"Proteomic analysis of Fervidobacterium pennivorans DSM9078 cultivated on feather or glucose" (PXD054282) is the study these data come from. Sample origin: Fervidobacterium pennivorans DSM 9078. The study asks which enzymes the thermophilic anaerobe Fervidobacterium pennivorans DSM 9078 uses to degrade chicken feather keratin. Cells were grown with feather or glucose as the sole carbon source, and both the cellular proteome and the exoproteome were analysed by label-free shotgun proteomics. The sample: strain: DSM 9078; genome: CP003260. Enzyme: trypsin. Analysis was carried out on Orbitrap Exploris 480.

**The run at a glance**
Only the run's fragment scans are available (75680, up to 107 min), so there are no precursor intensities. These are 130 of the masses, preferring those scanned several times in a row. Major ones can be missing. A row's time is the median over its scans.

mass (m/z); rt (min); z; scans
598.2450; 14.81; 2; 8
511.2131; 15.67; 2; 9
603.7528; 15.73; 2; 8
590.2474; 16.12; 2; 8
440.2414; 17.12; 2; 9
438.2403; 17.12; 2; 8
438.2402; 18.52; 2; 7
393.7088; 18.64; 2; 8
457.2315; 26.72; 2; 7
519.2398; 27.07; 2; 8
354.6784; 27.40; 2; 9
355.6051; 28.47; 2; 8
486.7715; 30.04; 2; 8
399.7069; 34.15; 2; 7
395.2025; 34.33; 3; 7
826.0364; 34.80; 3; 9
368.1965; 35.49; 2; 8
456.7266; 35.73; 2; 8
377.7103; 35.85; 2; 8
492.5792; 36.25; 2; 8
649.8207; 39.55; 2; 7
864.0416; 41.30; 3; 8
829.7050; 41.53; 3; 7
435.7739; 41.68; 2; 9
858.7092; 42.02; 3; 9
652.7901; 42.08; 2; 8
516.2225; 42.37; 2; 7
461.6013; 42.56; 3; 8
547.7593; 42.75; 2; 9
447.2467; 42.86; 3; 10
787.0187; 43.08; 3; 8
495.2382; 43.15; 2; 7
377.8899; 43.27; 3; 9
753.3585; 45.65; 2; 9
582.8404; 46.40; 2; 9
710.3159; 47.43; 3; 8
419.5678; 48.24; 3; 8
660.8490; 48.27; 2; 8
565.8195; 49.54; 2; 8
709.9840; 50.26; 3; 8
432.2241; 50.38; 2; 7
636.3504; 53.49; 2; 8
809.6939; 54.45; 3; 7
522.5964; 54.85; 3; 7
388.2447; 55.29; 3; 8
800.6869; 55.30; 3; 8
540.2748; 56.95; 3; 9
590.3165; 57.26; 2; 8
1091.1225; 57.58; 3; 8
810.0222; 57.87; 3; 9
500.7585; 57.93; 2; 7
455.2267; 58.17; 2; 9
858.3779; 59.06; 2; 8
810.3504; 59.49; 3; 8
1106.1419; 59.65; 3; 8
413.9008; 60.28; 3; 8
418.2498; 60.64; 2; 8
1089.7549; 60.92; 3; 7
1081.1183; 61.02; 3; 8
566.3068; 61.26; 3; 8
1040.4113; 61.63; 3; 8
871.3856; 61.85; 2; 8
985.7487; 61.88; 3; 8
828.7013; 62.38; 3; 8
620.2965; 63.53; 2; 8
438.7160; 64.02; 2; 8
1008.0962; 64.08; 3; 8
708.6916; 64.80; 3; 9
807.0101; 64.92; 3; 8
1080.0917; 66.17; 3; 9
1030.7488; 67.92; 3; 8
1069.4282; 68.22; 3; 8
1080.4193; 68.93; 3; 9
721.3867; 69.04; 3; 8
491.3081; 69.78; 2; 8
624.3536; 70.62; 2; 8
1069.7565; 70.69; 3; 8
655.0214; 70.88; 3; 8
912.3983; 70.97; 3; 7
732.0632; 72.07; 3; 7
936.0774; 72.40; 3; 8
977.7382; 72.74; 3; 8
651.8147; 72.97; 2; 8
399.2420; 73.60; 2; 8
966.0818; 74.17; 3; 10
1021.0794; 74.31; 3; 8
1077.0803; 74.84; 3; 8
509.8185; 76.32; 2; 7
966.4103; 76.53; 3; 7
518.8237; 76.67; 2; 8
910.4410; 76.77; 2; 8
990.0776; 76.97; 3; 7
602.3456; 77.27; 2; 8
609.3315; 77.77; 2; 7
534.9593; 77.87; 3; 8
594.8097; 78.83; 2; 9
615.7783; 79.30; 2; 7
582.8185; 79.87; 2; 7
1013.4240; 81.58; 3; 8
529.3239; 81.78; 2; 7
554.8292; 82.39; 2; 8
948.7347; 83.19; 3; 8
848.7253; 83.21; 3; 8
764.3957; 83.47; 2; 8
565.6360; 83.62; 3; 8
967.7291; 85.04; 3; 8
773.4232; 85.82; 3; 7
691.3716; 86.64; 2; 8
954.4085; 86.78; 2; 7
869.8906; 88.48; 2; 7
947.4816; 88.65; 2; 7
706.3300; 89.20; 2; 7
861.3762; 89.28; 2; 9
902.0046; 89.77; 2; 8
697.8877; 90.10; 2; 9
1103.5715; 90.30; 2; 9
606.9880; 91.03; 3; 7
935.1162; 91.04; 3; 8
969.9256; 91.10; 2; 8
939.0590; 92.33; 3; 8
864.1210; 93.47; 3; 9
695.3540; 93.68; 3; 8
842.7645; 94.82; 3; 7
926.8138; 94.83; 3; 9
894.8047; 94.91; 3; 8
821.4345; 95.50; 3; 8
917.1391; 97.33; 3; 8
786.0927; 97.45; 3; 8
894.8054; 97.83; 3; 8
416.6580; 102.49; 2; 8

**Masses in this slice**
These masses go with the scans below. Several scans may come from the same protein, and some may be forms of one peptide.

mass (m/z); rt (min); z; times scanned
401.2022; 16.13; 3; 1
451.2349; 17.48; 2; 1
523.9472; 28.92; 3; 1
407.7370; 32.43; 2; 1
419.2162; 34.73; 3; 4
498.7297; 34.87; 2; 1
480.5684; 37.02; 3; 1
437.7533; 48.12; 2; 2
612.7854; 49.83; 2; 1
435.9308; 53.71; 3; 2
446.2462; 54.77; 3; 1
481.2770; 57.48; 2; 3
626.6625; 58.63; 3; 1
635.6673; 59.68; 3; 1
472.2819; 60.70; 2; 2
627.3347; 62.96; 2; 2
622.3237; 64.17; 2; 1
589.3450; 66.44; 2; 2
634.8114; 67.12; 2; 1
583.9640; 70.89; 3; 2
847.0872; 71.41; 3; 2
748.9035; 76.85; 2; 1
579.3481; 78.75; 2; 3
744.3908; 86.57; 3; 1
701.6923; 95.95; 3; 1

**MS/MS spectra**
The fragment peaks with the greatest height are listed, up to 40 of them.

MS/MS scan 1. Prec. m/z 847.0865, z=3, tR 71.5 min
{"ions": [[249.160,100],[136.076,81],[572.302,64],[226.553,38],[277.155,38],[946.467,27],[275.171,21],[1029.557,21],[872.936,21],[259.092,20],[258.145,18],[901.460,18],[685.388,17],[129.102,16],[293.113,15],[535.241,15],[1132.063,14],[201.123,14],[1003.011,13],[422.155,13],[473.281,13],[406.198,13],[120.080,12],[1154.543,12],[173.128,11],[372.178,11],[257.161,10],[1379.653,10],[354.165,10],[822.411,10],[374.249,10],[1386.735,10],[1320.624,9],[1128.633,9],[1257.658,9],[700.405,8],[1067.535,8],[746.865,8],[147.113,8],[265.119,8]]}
Match: LYEELFTEQEEVKTDIPAEQK
Chance of being right: 99%
Other candidates: none in contention
Labelled peaks:
- 120.080: F immonium
- 129.102: y1-H2O
- 136.076: Y immonium
- 147.113: y1
- 249.160: a2
- 257.161: y2-H2O
- 258.145: y2-NH3
- 259.092: int(EE)
- 265.119: int(YE-CO)
- 275.171: y2
- 277.155: b2
- 293.113: int(YE)
- 354.165: int(EEL-H2O)
- 372.178: int(EEL)
- 406.198: b3
- 422.155: int(YEE)
- 535.241: b4
- 572.302: y5
- 685.388: y6
- 822.411: y14++
- 872.936: y15++
- 901.460: y8
- 946.467: y16++
- 1003.011: y17++
- 1029.557: y9
- 1067.535: y18++
- 1128.633: y10
- 1132.063: y19++
- 1257.658: y11

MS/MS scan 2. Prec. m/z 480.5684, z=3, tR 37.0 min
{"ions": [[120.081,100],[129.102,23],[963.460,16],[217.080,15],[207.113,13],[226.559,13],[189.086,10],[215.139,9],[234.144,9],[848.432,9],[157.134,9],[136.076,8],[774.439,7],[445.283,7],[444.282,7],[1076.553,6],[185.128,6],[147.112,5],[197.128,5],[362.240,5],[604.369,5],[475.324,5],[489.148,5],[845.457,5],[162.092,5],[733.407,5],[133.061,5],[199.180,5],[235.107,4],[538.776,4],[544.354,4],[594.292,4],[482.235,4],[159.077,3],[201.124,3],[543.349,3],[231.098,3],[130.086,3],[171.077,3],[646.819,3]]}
Match: FSELDDEELKSK
Chance of being right: 99%
Other candidates: none in contention
Labelled peaks:
- 120.081: F immonium
- 129.102: y1-H2O
- 130.086: y1-NH3
- 147.112: y1
- 189.086: int(SE-CO)
- 207.113: a2
- 217.080: int(SE)
- 234.144: y2
- 235.107: b2
- 362.240: y3
- 475.324: y4
- 482.235: y8++
- 489.148: int(DDEE)
- 538.776: y9++
- 594.292: y10-H2O++
- 604.369: y5
- 646.819: y11++
- 733.407: y6
- 848.432: y7
- 963.460: y8
- 1076.553: y9

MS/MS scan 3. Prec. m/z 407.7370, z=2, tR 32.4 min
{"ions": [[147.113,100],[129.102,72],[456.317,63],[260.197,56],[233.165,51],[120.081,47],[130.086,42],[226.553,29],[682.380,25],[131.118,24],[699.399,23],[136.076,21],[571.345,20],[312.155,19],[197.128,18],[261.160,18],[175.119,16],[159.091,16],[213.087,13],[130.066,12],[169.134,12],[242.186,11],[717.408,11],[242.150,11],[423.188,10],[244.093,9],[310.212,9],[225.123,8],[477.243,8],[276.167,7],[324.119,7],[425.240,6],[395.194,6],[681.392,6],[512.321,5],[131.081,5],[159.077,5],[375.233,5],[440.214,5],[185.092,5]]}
Match: PDVLKDK
Chance of being right: 45%
Other candidates: PDVIKDK (45%)
Labelled peaks (best match):
- 129.102: y1-H2O
- 130.086: y1-NH3
- 147.113: y1
- 185.092: a2
- 213.087: b2
- 312.155: b3
- 425.240: b4
- 699.399: y6-H2O
- 717.408: y6

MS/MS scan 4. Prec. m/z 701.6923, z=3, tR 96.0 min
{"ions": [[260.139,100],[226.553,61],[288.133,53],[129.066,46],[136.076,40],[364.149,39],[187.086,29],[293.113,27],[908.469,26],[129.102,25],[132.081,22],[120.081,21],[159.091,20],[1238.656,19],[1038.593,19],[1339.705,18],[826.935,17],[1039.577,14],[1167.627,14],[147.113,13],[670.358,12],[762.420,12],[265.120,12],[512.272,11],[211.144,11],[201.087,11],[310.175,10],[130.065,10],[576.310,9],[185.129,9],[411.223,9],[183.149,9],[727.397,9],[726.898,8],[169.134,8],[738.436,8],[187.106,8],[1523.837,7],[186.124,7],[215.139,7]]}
Match: TWYEALTAEGKDLLTTYK
Chance of being right: 99%
Other candidates: none in contention
Labelled peaks:
- 129.102: y1-H2O
- 136.076: Y immonium
- 147.113: y1
- 159.091: W immonium
- 185.129: int(AL)
- 186.124: int(GK)
- 201.087: int(EA)
- 215.139: int(LT)
- 260.139: a2
- 265.120: int(TY)
- 288.133: b2
- 293.113: int(YE)
- 310.175: y2
- 364.149: int(YEA)
- 411.223: y3
- 512.272: y4
- 670.358: y12++
- 726.898: y13++
- 727.397: y13++ M+1
- 738.436: y6
- 762.420: y14++
- 826.935: y15++
- 908.469: y16++
- 1038.593: y9
- 1167.627: y10
- 1238.656: y11
- 1339.705: y12
- 1523.837: y14

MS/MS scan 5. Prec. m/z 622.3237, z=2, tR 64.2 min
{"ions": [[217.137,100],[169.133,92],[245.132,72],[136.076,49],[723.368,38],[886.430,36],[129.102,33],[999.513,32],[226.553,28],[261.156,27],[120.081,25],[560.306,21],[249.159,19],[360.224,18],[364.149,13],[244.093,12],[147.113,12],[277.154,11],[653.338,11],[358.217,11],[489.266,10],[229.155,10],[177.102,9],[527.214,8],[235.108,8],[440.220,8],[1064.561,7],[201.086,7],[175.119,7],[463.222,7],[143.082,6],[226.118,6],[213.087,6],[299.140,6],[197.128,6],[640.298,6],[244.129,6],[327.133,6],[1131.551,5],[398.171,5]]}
Match: LMLYYAEVNK
Chance of being right: 99%
Other candidates: none in contention
Labelled peaks:
- 129.102: y1-H2O
- 136.076: Y immonium
- 147.113: y1
- 201.086: int(AE)
- 217.137: a2
- 235.108: int(YA)
- 244.129: y2-NH3
- 245.132: b2
- 249.159: int(LY-CO)
- 261.156: y2
- 277.154: int(LY)
- 299.140: int(YY-CO)
- 327.133: int(YY)
- 358.217: b3
- 360.224: y3
- 364.149: int(YAE)
- 398.171: int(YYA)
- 440.220: int(LYY)
- 463.222: int(YAEV)
- 489.266: y4
- 527.214: int(YYAE)
- 560.306: y5
- 723.368: y6
- 886.430: y7
- 999.513: y8

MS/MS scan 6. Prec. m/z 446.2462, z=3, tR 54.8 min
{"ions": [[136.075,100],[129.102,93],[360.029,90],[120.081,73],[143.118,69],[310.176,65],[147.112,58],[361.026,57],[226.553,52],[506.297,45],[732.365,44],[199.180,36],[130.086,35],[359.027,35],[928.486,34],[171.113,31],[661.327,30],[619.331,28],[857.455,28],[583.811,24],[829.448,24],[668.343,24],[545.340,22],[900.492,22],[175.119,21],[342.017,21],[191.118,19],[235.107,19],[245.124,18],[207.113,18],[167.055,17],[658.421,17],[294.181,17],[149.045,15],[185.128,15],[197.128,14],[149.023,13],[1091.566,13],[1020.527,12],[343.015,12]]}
Match: VAFEIRDPVYK
Chance of being right: 99%
Other candidates: none in contention
Labelled peaks:
- 120.081: F immonium
- 129.102: y1-H2O
- 130.086: y1-NH3
- 136.075: Y immonium
- 143.118: a2
- 147.112: y1
- 171.113: b2
- 197.128: int(PV)
- 310.176: y2
- 506.297: y4
- 583.811: y9++
- 619.331: y10++
- 900.492: a8
- 928.486: b8

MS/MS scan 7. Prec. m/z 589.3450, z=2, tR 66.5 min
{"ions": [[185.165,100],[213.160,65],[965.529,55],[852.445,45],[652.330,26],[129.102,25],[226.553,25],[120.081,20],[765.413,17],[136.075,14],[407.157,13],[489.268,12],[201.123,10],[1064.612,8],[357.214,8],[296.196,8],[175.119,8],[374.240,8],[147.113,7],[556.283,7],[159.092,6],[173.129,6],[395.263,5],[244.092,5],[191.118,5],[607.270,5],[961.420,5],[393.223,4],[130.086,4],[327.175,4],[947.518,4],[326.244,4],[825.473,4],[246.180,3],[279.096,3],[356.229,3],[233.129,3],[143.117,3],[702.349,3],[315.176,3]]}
Match: IVLSIYDQVK
Chance of being right: 99%
Other candidates: none in contention
Labelled peaks:
- 129.102: y1-H2O
- 130.086: y1-NH3
- 136.075: Y immonium
- 147.113: y1
- 173.129: int(LS-CO)
- 185.165: a2
- 201.123: int(LS)
- 213.160: b2
- 244.092: int(DQ)
- 246.180: y2
- 279.096: int(YD)
- 326.244: b3
- 356.229: y3-H2O
- 357.214: y3-NH3
- 374.240: y3
- 395.263: b4-H2O
- 407.157: int(YDQ)
- 489.268: y4
- 652.330: y5
- 765.413: y6
- 852.445: y7
- 947.518: y8-H2O
- 965.529: y8

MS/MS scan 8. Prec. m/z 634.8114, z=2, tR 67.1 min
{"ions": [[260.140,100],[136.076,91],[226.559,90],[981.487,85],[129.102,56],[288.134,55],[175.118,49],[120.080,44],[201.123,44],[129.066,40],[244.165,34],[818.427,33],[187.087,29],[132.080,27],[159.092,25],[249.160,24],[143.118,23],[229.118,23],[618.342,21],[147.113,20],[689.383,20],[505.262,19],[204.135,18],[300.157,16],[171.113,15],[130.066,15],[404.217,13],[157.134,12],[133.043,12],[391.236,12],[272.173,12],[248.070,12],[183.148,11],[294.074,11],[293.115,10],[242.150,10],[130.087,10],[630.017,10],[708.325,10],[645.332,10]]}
Relative to scan 4, this peptide measures about 834.45 Da lighter. Recurring here: that scan's b2 and y1. Moved by the same mass: that scan's y11 to 404.217 (y4 here), y12 to 505.262 (y5 here), y14 to 689.383 (y7 here).
Match: TWYEALTAEGK
Chance of being right: 99%
Other candidates: none in contention
Labelled peaks:
- 129.102: y1-H2O
- 130.087: y1-NH3
- 136.076: Y immonium
- 147.113: y1
- 159.092: W immonium
- 204.135: y2
- 260.140: a2
- 288.134: b2
- 293.115: int(YE)
- 404.217: y4
- 505.262: y5
- 618.342: y6
- 689.383: y7
- 818.427: y8
- 981.487: y9

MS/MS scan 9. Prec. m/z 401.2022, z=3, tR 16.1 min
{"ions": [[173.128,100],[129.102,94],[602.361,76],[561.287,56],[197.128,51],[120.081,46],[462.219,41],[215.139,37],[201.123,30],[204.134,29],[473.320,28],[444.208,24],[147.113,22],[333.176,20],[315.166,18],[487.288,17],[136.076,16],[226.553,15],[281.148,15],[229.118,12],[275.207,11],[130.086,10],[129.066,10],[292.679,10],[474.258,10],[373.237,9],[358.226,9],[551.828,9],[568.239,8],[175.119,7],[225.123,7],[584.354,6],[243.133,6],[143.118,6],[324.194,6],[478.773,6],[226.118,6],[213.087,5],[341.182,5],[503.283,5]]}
Match: M(ox)KEYFPDKK
Chance of being right: 90%
Other candidates: none in contention
Labelled peaks:
- 120.081: F immonium
- 129.102: y1-H2O
- 130.086: y1-NH3
- 136.076: Y immonium
- 147.113: y1
- 275.207: y2
- 341.182: b3-CH4SO
- 487.288: y4
- 568.239: b4

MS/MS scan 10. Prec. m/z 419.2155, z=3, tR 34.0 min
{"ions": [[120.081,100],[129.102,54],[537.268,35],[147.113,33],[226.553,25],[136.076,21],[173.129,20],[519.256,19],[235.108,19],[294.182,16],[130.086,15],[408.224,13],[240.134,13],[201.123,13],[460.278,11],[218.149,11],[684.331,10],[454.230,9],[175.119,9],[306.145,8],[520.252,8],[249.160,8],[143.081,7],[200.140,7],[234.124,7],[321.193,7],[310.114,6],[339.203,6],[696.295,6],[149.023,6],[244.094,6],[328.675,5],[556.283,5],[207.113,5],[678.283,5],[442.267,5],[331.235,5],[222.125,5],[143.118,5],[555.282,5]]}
Match: QKVDTFENFK
Chance of being right: 99%
Other candidates: none in contention
Labelled peaks:
- 120.081: b2-H2O++
- 129.102: y1-H2O
- 130.086: y1-NH3
- 147.113: y1
- 240.134: b2-NH3
- 244.094: int(EN)
- 294.182: y2
- 339.203: b3-NH3
- 408.224: y3
- 454.230: b4-NH3
- 519.256: y4-H2O
- 537.268: y4
- 555.282: b5-NH3
- 684.331: y5

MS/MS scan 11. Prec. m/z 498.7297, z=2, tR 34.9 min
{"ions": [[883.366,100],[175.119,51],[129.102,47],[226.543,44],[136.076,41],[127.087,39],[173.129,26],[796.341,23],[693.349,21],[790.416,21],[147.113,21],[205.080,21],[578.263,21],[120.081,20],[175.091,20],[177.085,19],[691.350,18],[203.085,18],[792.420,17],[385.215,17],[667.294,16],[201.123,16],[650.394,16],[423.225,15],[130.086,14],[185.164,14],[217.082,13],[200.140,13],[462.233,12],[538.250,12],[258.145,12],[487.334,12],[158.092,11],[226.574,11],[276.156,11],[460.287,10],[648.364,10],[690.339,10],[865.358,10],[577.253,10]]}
Match: ISEEDFEK
Chance of being right: 99%
Other candidates: none in contention
Labelled peaks:
- 120.081: F immonium
- 129.102: y1-H2O
- 130.086: y1-NH3
- 147.113: y1
- 173.129: a2
- 201.123: b2
- 258.145: y2-H2O
- 276.156: y2
- 423.225: y3
- 538.250: y4
- 667.294: y5
- 796.341: y6
- 865.358: y7-H2O
- 883.366: y7

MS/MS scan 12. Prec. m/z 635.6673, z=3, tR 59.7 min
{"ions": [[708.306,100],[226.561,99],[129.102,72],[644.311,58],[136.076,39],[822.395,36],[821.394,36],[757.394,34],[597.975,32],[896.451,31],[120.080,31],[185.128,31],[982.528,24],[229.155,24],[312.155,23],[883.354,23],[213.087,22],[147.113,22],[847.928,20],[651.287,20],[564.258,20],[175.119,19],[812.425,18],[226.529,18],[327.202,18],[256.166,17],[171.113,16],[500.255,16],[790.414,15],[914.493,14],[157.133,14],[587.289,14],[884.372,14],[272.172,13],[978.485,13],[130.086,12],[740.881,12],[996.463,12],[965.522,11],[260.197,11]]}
Match: IPDVLKDKISEEDFEK
Chance of being right: 70%
Other candidates: IPDVIKDKISEEDFEK (20%)
Labelled peaks (best match):
- 120.080: F immonium
- 129.102: y1-H2O
- 130.086: y1-NH3
- 147.113: y1
- 597.975: y15+++
- 740.881: y12++
- 790.414: y13++
- 847.928: y14++
- 896.451: y15++
Likely interfering peptide: LAAAVSNAGGLGVIGSGAM(ox)NR/3 at m/z 634.67, with y1 175.119, b2 185.128, b3 256.166, b4 327.202, y5 564.258, y6 651.287, y7 708.306, b10 812.425, y8 821.394, b12 982.528

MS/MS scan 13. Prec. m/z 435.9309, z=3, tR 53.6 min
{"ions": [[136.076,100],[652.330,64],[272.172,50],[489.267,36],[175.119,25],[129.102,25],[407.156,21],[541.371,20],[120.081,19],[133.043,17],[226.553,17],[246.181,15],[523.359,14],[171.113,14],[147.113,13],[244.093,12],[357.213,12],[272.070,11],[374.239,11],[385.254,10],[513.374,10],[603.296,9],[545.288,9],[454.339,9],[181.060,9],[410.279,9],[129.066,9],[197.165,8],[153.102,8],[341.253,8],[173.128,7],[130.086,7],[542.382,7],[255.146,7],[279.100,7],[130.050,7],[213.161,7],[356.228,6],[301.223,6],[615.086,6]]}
Against scan 7, this peptide measures about 128.10 Da heavier. Recurring here: scan 7's y1, y2, y3, y4 and y5. Moved by the same mass: that scan's b2 to 341.253 (b3 here), b3 to 454.339 (b4 here).
Match: KIVLSIYDQVK
Chance of being right: 99%
Other candidates: none in contention
Labelled peaks:
- 129.102: y1-H2O
- 130.086: y1-NH3
- 136.076: Y immonium
- 147.113: y1
- 213.161: int(IV)
- 244.093: int(DQ)
- 246.181: y2
- 341.253: b3
- 356.228: y3-H2O
- 357.213: y3-NH3
- 374.239: y3
- 407.156: int(YDQ)
- 454.339: b4
- 489.267: y4
- 513.374: a5
- 523.359: b5-H2O
- 541.371: b5
- 652.330: y5

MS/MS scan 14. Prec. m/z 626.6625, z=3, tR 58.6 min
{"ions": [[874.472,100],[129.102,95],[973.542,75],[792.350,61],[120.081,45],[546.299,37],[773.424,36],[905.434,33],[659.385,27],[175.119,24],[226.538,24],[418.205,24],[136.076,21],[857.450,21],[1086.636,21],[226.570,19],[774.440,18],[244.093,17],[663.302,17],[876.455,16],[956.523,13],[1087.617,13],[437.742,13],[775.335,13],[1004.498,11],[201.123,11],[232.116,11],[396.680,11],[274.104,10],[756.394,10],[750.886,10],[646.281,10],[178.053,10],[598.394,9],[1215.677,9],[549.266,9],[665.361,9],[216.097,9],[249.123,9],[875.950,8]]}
Match: KSDAFNEIVTNLKNER
Chance of being right: 99%
Other candidates: none in contention
Labelled peaks:
- 120.081: F immonium
- 175.119: y1
- 201.123: int(VT)
- 216.097: int(TN)
- 244.093: int(NE)
- 274.104: int(SDA)
- 396.680: b7++
- 418.205: y3
- 437.742: y7++
- 546.299: y4
- 549.266: b5
- 646.281: b6-NH3
- 659.385: y5
- 663.302: b6
- 665.361: y11++
- 756.394: y6-NH3
- 773.424: y6
- 775.335: b7-NH3
- 792.350: b7
- 857.450: y7-NH3
- 874.472: y7
- 905.434: b8
- 956.523: y8-NH3
- 973.542: y8
- 1004.498: b9
- 1086.636: y9
- 1215.677: y10

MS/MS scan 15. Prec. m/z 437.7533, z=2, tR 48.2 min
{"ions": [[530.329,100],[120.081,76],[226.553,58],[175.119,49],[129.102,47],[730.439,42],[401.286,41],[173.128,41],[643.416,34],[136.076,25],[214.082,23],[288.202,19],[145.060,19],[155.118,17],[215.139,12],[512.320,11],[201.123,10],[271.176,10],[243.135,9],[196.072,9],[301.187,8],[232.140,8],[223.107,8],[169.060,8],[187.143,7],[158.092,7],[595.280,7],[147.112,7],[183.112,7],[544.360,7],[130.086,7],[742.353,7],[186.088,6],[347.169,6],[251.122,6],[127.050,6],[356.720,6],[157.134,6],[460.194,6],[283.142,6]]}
Match: GSSLEILR
Chance of being right: 99%
Other candidates: none in contention
Labelled peaks:
- 127.050: b2-H2O
- 145.060: b2
- 158.092: y1-NH3
- 173.128: int(SL-CO)
- 175.119: y1
- 183.112: int(SL-H2O)
- 201.123: int(SL)
- 214.082: b3-H2O
- 215.139: int(LE-CO)
- 243.135: int(LE)
- 271.176: y2-NH3
- 288.202: y2
- 356.720: y6-H2O++
- 401.286: y3
- 512.320: y4-H2O
- 530.329: y4
- 643.416: y5
- 730.439: y6

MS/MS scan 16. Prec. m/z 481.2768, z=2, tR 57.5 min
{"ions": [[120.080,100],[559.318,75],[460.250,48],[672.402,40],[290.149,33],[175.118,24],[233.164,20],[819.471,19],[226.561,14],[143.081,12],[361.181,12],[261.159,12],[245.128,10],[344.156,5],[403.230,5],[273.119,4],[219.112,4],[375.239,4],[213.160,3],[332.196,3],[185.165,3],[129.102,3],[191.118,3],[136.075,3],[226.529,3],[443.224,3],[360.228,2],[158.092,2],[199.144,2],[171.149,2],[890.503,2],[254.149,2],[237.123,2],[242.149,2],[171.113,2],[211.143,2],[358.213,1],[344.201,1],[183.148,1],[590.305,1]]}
Match: AAFLVVADR
Chance of being right: 99%
Other candidates: none in contention
Labelled peaks:
- 120.080: F immonium
- 143.081: b2
- 158.092: y1-NH3
- 171.113: int(VA)
- 171.149: int(VV-CO)
- 175.118: y1
- 185.165: int(LV-CO)
- 191.118: int(AF-CO)
- 199.144: int(VV)
- 213.160: int(LV)
- 219.112: int(AF)
- 233.164: int(FL-CO)
- 261.159: int(FL)
- 273.119: y2-NH3
- 290.149: b3
- 332.196: int(AFL)
- 344.156: y3-NH3
- 360.228: int(FLV)
- 361.181: y3
- 375.239: a4
- 403.230: b4
- 443.224: y4-NH3
- 460.250: y4
- 559.318: y5
- 672.402: b7
- 819.471: y7
- 890.503: y8

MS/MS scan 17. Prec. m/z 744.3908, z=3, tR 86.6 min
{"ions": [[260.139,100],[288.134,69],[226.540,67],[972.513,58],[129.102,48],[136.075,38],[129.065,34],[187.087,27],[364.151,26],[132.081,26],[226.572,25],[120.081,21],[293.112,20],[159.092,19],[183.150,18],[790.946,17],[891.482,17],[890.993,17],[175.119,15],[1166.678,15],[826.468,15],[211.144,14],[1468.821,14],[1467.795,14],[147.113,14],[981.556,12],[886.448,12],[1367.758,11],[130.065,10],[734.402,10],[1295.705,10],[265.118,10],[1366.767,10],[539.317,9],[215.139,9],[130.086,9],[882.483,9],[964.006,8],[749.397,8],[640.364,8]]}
Relative to scan 4, this peptide measures about 128.10 Da heavier. Shared peaks include scan 4's b2 and y1. Moved by the same mass: that scan's y3 to 539.317 (y4 here), y4 to 640.364 (y5 here), y9 to 1166.678 (y10 here), y10 to 1295.705 (y11 here), y11 to 1366.767 (y12 here).
Match: TWYEALTAEGKDLLTTYKK
Chance of being right: 99%
Other candidates: none in contention
Labelled peaks:
- 129.102: y1-H2O
- 130.086: y1-NH3
- 136.075: Y immonium
- 147.113: y1
- 159.092: W immonium
- 215.139: int(LT)
- 260.139: a2
- 265.118: int(TY)
- 288.134: b2
- 293.112: int(YE)
- 364.151: int(YEA)
- 539.317: y4
- 640.364: y5
- 734.402: y13++
- 790.946: y14++
- 826.468: y15++
- 882.483: y16-NH3++
- 890.993: y16++
- 964.006: y17-NH3++
- 972.513: y17++
- 981.556: y8
- 1166.678: y10
- 1295.705: y11
- 1366.767: y12
- 1467.795: y13

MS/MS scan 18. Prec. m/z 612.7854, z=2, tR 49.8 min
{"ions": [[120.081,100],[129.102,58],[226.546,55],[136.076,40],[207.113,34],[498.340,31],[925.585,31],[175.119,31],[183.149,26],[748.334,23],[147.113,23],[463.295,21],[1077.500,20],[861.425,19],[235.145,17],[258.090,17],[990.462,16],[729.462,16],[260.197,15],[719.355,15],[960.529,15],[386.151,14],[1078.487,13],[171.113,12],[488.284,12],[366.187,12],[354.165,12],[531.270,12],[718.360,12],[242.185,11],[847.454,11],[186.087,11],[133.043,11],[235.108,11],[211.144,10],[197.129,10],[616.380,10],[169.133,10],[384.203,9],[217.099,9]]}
Against scan 2, this peptide measures about 215.13 Da lighter. The peaks in common include that scan's b2 and y1. Moved by the same mass: scan 2's y4 to 260.197 (y2 here), y8 to 748.334 (y6 here), y9 to 861.425 (y7 here).
Match: FSELDDEELK
Chance of being right: 99%
Other candidates: none in contention
Labelled peaks:
- 120.081: F immonium
- 129.102: y1-H2O
- 147.113: y1
- 207.113: a2
- 217.099: b2-H2O
- 235.108: b2
- 242.185: y2-H2O
- 260.197: y2
- 748.334: y6
- 861.425: y7
- 990.462: y8
- 1077.500: y9

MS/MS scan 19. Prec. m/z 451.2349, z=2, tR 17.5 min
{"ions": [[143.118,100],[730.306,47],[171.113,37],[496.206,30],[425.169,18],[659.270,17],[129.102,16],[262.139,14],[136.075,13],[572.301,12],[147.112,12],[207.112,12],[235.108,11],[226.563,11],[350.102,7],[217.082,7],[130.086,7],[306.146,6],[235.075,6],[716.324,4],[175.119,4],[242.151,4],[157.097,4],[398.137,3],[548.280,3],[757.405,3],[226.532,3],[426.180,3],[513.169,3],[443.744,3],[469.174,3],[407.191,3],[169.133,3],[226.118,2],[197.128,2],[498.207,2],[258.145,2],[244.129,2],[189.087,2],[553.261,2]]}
Match: TDIPAEQK
Chance of being right: 90%
Other candidates: none in contention
Labelled peaks:
- 129.102: y1-H2O
- 130.086: y1-NH3
- 147.112: y1
- 189.087: a2
- 217.082: b2
- 258.145: y2-NH3
- 572.301: y5

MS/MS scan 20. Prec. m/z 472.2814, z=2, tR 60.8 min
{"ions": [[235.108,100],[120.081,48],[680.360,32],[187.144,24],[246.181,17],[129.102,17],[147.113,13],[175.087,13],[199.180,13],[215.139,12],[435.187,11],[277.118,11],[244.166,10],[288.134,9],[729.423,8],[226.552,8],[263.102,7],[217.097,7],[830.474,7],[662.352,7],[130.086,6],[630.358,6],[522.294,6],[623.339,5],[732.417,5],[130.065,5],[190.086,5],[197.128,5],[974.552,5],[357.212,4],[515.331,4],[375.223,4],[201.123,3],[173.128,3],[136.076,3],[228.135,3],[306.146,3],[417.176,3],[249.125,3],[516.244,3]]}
Match: ITVDLLNR
Chance of being right: 85%
Other candidates: LTGNPKSVK (5%)
Labelled peaks (best match):
- 187.144: a2
- 197.128: b2-H2O
- 215.139: b2
- 515.331: y4
- 630.358: y5
- 729.423: y6
- 830.474: y7

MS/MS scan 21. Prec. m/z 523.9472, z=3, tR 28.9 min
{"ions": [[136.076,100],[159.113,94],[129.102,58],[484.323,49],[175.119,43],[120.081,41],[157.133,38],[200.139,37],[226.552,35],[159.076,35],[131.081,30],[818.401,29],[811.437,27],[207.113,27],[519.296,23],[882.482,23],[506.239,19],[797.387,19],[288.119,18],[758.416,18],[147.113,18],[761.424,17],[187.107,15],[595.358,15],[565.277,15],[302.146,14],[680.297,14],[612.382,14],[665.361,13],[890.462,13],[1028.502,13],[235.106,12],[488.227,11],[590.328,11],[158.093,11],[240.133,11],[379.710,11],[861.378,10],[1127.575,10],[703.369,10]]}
Match: SVQKVDTFENFKK
Chance of being right: 99%
Other candidates: none in contention
Labelled peaks:
- 120.081: F immonium
- 129.102: y1-H2O
- 147.113: y1
- 159.113: a2
- 187.107: b2
- 379.710: b7++
- 506.239: y8-NH3++
- 519.296: y4-NH3
- 665.361: y5
- 703.369: b12-H2O++
- 758.416: b7
- 1028.502: y8
- 1127.575: y9

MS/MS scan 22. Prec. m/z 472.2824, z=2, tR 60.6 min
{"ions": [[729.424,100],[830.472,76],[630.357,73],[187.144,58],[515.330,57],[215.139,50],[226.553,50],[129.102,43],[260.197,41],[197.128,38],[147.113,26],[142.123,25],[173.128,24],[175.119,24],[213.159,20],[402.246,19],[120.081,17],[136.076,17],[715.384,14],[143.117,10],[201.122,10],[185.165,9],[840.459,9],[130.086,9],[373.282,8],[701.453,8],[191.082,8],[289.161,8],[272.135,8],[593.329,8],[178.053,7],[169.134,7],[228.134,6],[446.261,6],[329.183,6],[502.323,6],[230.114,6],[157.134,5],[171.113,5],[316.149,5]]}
Same precursor as scan 20 and at about the same time. Recurring here: scan 20's b2, y4, y5, y6 and y7.
Match: ITVDLLNR
Chance of being right: 99%
Other candidates: none in contention
Labelled peaks:
- 173.128: int(TV-CO)
- 175.119: y1
- 187.144: a2
- 197.128: b2-H2O
- 201.122: int(TV)
- 215.139: b2
- 228.134: int(LN)
- 272.135: y2-NH3
- 289.161: y2
- 316.149: int(TVD)
- 402.246: y3
- 515.330: y4
- 630.357: y5
- 729.424: y6
- 830.472: y7

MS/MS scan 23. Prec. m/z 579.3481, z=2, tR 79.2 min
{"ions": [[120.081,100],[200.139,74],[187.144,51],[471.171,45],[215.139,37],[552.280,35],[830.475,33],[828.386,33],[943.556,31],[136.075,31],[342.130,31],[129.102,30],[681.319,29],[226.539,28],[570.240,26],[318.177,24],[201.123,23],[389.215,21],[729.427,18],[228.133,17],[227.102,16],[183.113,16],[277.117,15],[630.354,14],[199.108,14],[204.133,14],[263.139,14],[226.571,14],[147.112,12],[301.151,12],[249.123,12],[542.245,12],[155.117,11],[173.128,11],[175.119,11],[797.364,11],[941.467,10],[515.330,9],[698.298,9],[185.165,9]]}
Relative to scan 22, the neutral mass is about 214.13 Da heavier. Recurring here: scan 22's y1, y4, y5, y6 and y7.
Match: TLITVDLLNR
Chance of being right: 99%
Other candidates: none in contention
Labelled peaks:
- 175.119: y1
- 187.144: a2
- 215.139: b2
- 515.330: y4
- 630.354: y5
- 729.427: y6
- 830.475: y7
- 943.556: y8
Likely interfering peptide: NLPEDEVIFEYANGK/3 at m/z 579.95, with y1 147.112, y2 204.133, b2 228.133, y3 318.177, y4 389.215, y5 552.280, y6 681.319, b6 698.298, b7 797.364, y7 828.386, y8 941.467

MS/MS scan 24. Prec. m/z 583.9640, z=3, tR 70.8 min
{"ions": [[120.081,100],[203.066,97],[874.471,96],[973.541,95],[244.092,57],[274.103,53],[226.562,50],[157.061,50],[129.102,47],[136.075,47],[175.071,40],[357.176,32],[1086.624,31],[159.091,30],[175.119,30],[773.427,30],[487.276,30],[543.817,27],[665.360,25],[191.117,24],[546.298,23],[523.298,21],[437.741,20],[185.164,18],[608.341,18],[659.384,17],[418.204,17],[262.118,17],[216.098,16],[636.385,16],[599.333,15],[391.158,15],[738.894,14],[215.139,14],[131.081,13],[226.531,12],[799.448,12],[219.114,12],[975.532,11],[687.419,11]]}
Relative to scan 14, the neutral mass is about 128.10 Da lighter. Recurring here: scan 14's y4, y5, y6, y7, y7++, y8, y9 and y11++.
Match: SDAFNEIVTNLKNER
Chance of being right: 99%
Other candidates: none in contention
Labelled peaks:
- 120.081: F immonium
- 175.071: a2
- 175.119: y1
- 191.117: int(AF-CO)
- 203.066: b2
- 216.098: int(TN)
- 219.114: int(AF)
- 244.092: int(NE)
- 262.118: int(FN)
- 274.103: b3
- 357.176: int(NEI)
- 391.158: int(FNE)
- 418.204: y3
- 437.741: y7++
- 487.276: y8++
- 543.817: y9++
- 546.298: y4
- 599.333: y10-H2O++
- 608.341: y10++
- 659.384: y5
- 665.360: y11++
- 738.894: y12++
- 773.427: y6
- 874.471: y7
- 973.541: y8
- 1086.624: y9

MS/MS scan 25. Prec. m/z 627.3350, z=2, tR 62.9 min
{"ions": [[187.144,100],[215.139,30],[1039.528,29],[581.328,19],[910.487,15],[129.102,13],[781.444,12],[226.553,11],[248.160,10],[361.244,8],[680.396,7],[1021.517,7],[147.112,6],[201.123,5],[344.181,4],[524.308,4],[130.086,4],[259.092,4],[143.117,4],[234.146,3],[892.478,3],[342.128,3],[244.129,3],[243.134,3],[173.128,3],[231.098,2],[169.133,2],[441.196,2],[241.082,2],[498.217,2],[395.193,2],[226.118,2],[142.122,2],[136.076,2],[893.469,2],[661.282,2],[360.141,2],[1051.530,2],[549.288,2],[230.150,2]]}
Match: TLEETVGYLTK
Chance of being right: 99%
Other candidates: none in contention
Labelled peaks:
- 129.102: y1-H2O
- 130.086: y1-NH3
- 136.076: Y immonium
- 147.112: y1
- 173.128: int(TV-CO)
- 187.144: a2
- 201.123: int(TV)
- 215.139: b2
- 230.150: y2-H2O
- 231.098: int(ET)
- 241.082: int(EE-H2O)
- 243.134: int(LE)
- 248.160: y2
- 259.092: int(EE)
- 342.128: int(EET-H2O)
- 344.181: b3
- 360.141: int(EET)
- 361.244: y3
- 524.308: y4
- 581.328: y5
- 680.396: y6
- 781.444: y7
- 892.478: y8-H2O
- 910.487: y8
- 1021.517: y9-H2O
- 1039.528: y9

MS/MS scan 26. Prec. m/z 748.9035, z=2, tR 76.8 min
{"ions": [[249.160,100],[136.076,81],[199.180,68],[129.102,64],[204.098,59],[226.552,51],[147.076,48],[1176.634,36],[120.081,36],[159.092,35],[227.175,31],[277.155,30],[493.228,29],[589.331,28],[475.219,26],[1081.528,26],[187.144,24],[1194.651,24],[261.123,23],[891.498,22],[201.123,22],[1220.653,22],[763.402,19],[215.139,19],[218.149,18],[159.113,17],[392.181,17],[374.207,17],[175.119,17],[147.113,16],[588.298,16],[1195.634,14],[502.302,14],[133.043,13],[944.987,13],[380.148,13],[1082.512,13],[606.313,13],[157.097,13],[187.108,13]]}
Match: LYDTIKPYLSVGGA
Chance of being right: 99%
Other candidates: none in contention
Labelled peaks:
- 129.102: int(VG-CO)
- 136.076: Y immonium
- 147.076: y2
- 157.097: int(VG)
- 159.113: int(SV-CO)
- 187.108: int(SV)
- 187.144: int(TI-CO)
- 201.123: int(LS)
- 204.098: y3
- 215.139: int(TI)
- 249.160: a2
- 261.123: int(PY)
- 277.155: b2
- 374.207: int(PYL)
- 392.181: b3
- 475.219: b4-H2O
- 493.228: b4
- 502.302: int(IKPY)
- 588.298: b5-H2O
- 606.313: b5
- 763.402: y8
- 891.498: y9
- 1176.634: b10-H2O
- 1194.651: b10
- 1220.653: y12

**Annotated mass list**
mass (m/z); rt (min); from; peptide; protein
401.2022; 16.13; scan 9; M(ox)KEYFPDKK; PpiC domain-containing protein (H9UDF2)
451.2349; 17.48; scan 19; TDIPAEQK; PpiC domain-containing protein (H9UDF2)
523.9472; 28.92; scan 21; SVQKVDTFENFKK; PpiC domain-containing protein (H9UDF2)
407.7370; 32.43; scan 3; PDVLKDK (I or L uncertain); Zn-dependent protease with chaperone function (H9UE03)
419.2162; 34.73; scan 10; QKVDTFENFK; PpiC domain-containing protein (H9UDF2)
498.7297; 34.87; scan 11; ISEEDFEK; Zn-dependent protease with chaperone function (H9UE03)
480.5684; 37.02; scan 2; FSELDDEELKSK; Zn-dependent protease with chaperone function (H9UE03)
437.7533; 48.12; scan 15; GSSLEILR; PpiC domain-containing protein (H9UDF2)
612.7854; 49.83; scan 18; FSELDDEELK; Zn-dependent protease with chaperone function (H9UE03)
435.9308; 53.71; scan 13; KIVLSIYDQVK; PpiC domain-containing protein (H9UDF2)
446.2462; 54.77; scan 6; VAFEIRDPVYK; PpiC domain-containing protein (H9UDF2)
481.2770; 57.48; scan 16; AAFLVVADR; PpiC domain-containing protein (H9UDF2)
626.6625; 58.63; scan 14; KSDAFNEIVTNLKNER; PpiC domain-containing protein (H9UDF2)
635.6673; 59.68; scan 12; IPDVLKDKISEEDFEK (I or L uncertain); Zn-dependent protease with chaperone function (H9UE03)
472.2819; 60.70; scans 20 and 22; ITVDLLNR; PpiC domain-containing protein (H9UDF2)
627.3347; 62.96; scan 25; TLEETVGYLTK; PpiC domain-containing protein (H9UDF2)
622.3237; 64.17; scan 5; LMLYYAEVNK; PpiC domain-containing protein (H9UDF2)
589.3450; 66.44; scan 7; IVLSIYDQVK; PpiC domain-containing protein (H9UDF2)
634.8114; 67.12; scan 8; TWYEALTAEGK; PpiC domain-containing protein (H9UDF2)
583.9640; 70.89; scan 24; SDAFNEIVTNLKNER; PpiC domain-containing protein (H9UDF2)
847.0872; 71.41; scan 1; LYEELFTEQEEVKTDIPAEQK; PpiC domain-containing protein (H9UDF2)
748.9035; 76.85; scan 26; LYDTIKPYLSVGGA; PpiC domain-containing protein (H9UDF2)
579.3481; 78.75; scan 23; TLITVDLLNR; PpiC domain-containing protein (H9UDF2)
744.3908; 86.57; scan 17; TWYEALTAEGKDLLTTYKK; PpiC domain-containing protein (H9UDF2)
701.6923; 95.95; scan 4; TWYEALTAEGKDLLTTYK; PpiC domain-containing protein (H9UDF2)

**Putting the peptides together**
- Scans 1, 4, 5, 6, 7, 8, 9, 10, 13, 14, 15, 16, 17, 19, 20, 21, 22, 23, 24, 25 and 26: 20 peptides of PpiC domain-containing protein (Ferpe_1476, H9UDF2). These scans cover residues 52-62, 106-115, 117-126, 289-316, 330-389, 411-429, 431-439 and 449-462 of its 571 residues.
- Scans 2, 3, 11, 12 and 18: 5 peptides of Zn-dependent protease with chaperone function (Ferpe_1688, H9UE03). These scans cover residues 38-53 and 203-214 of its 415 residues.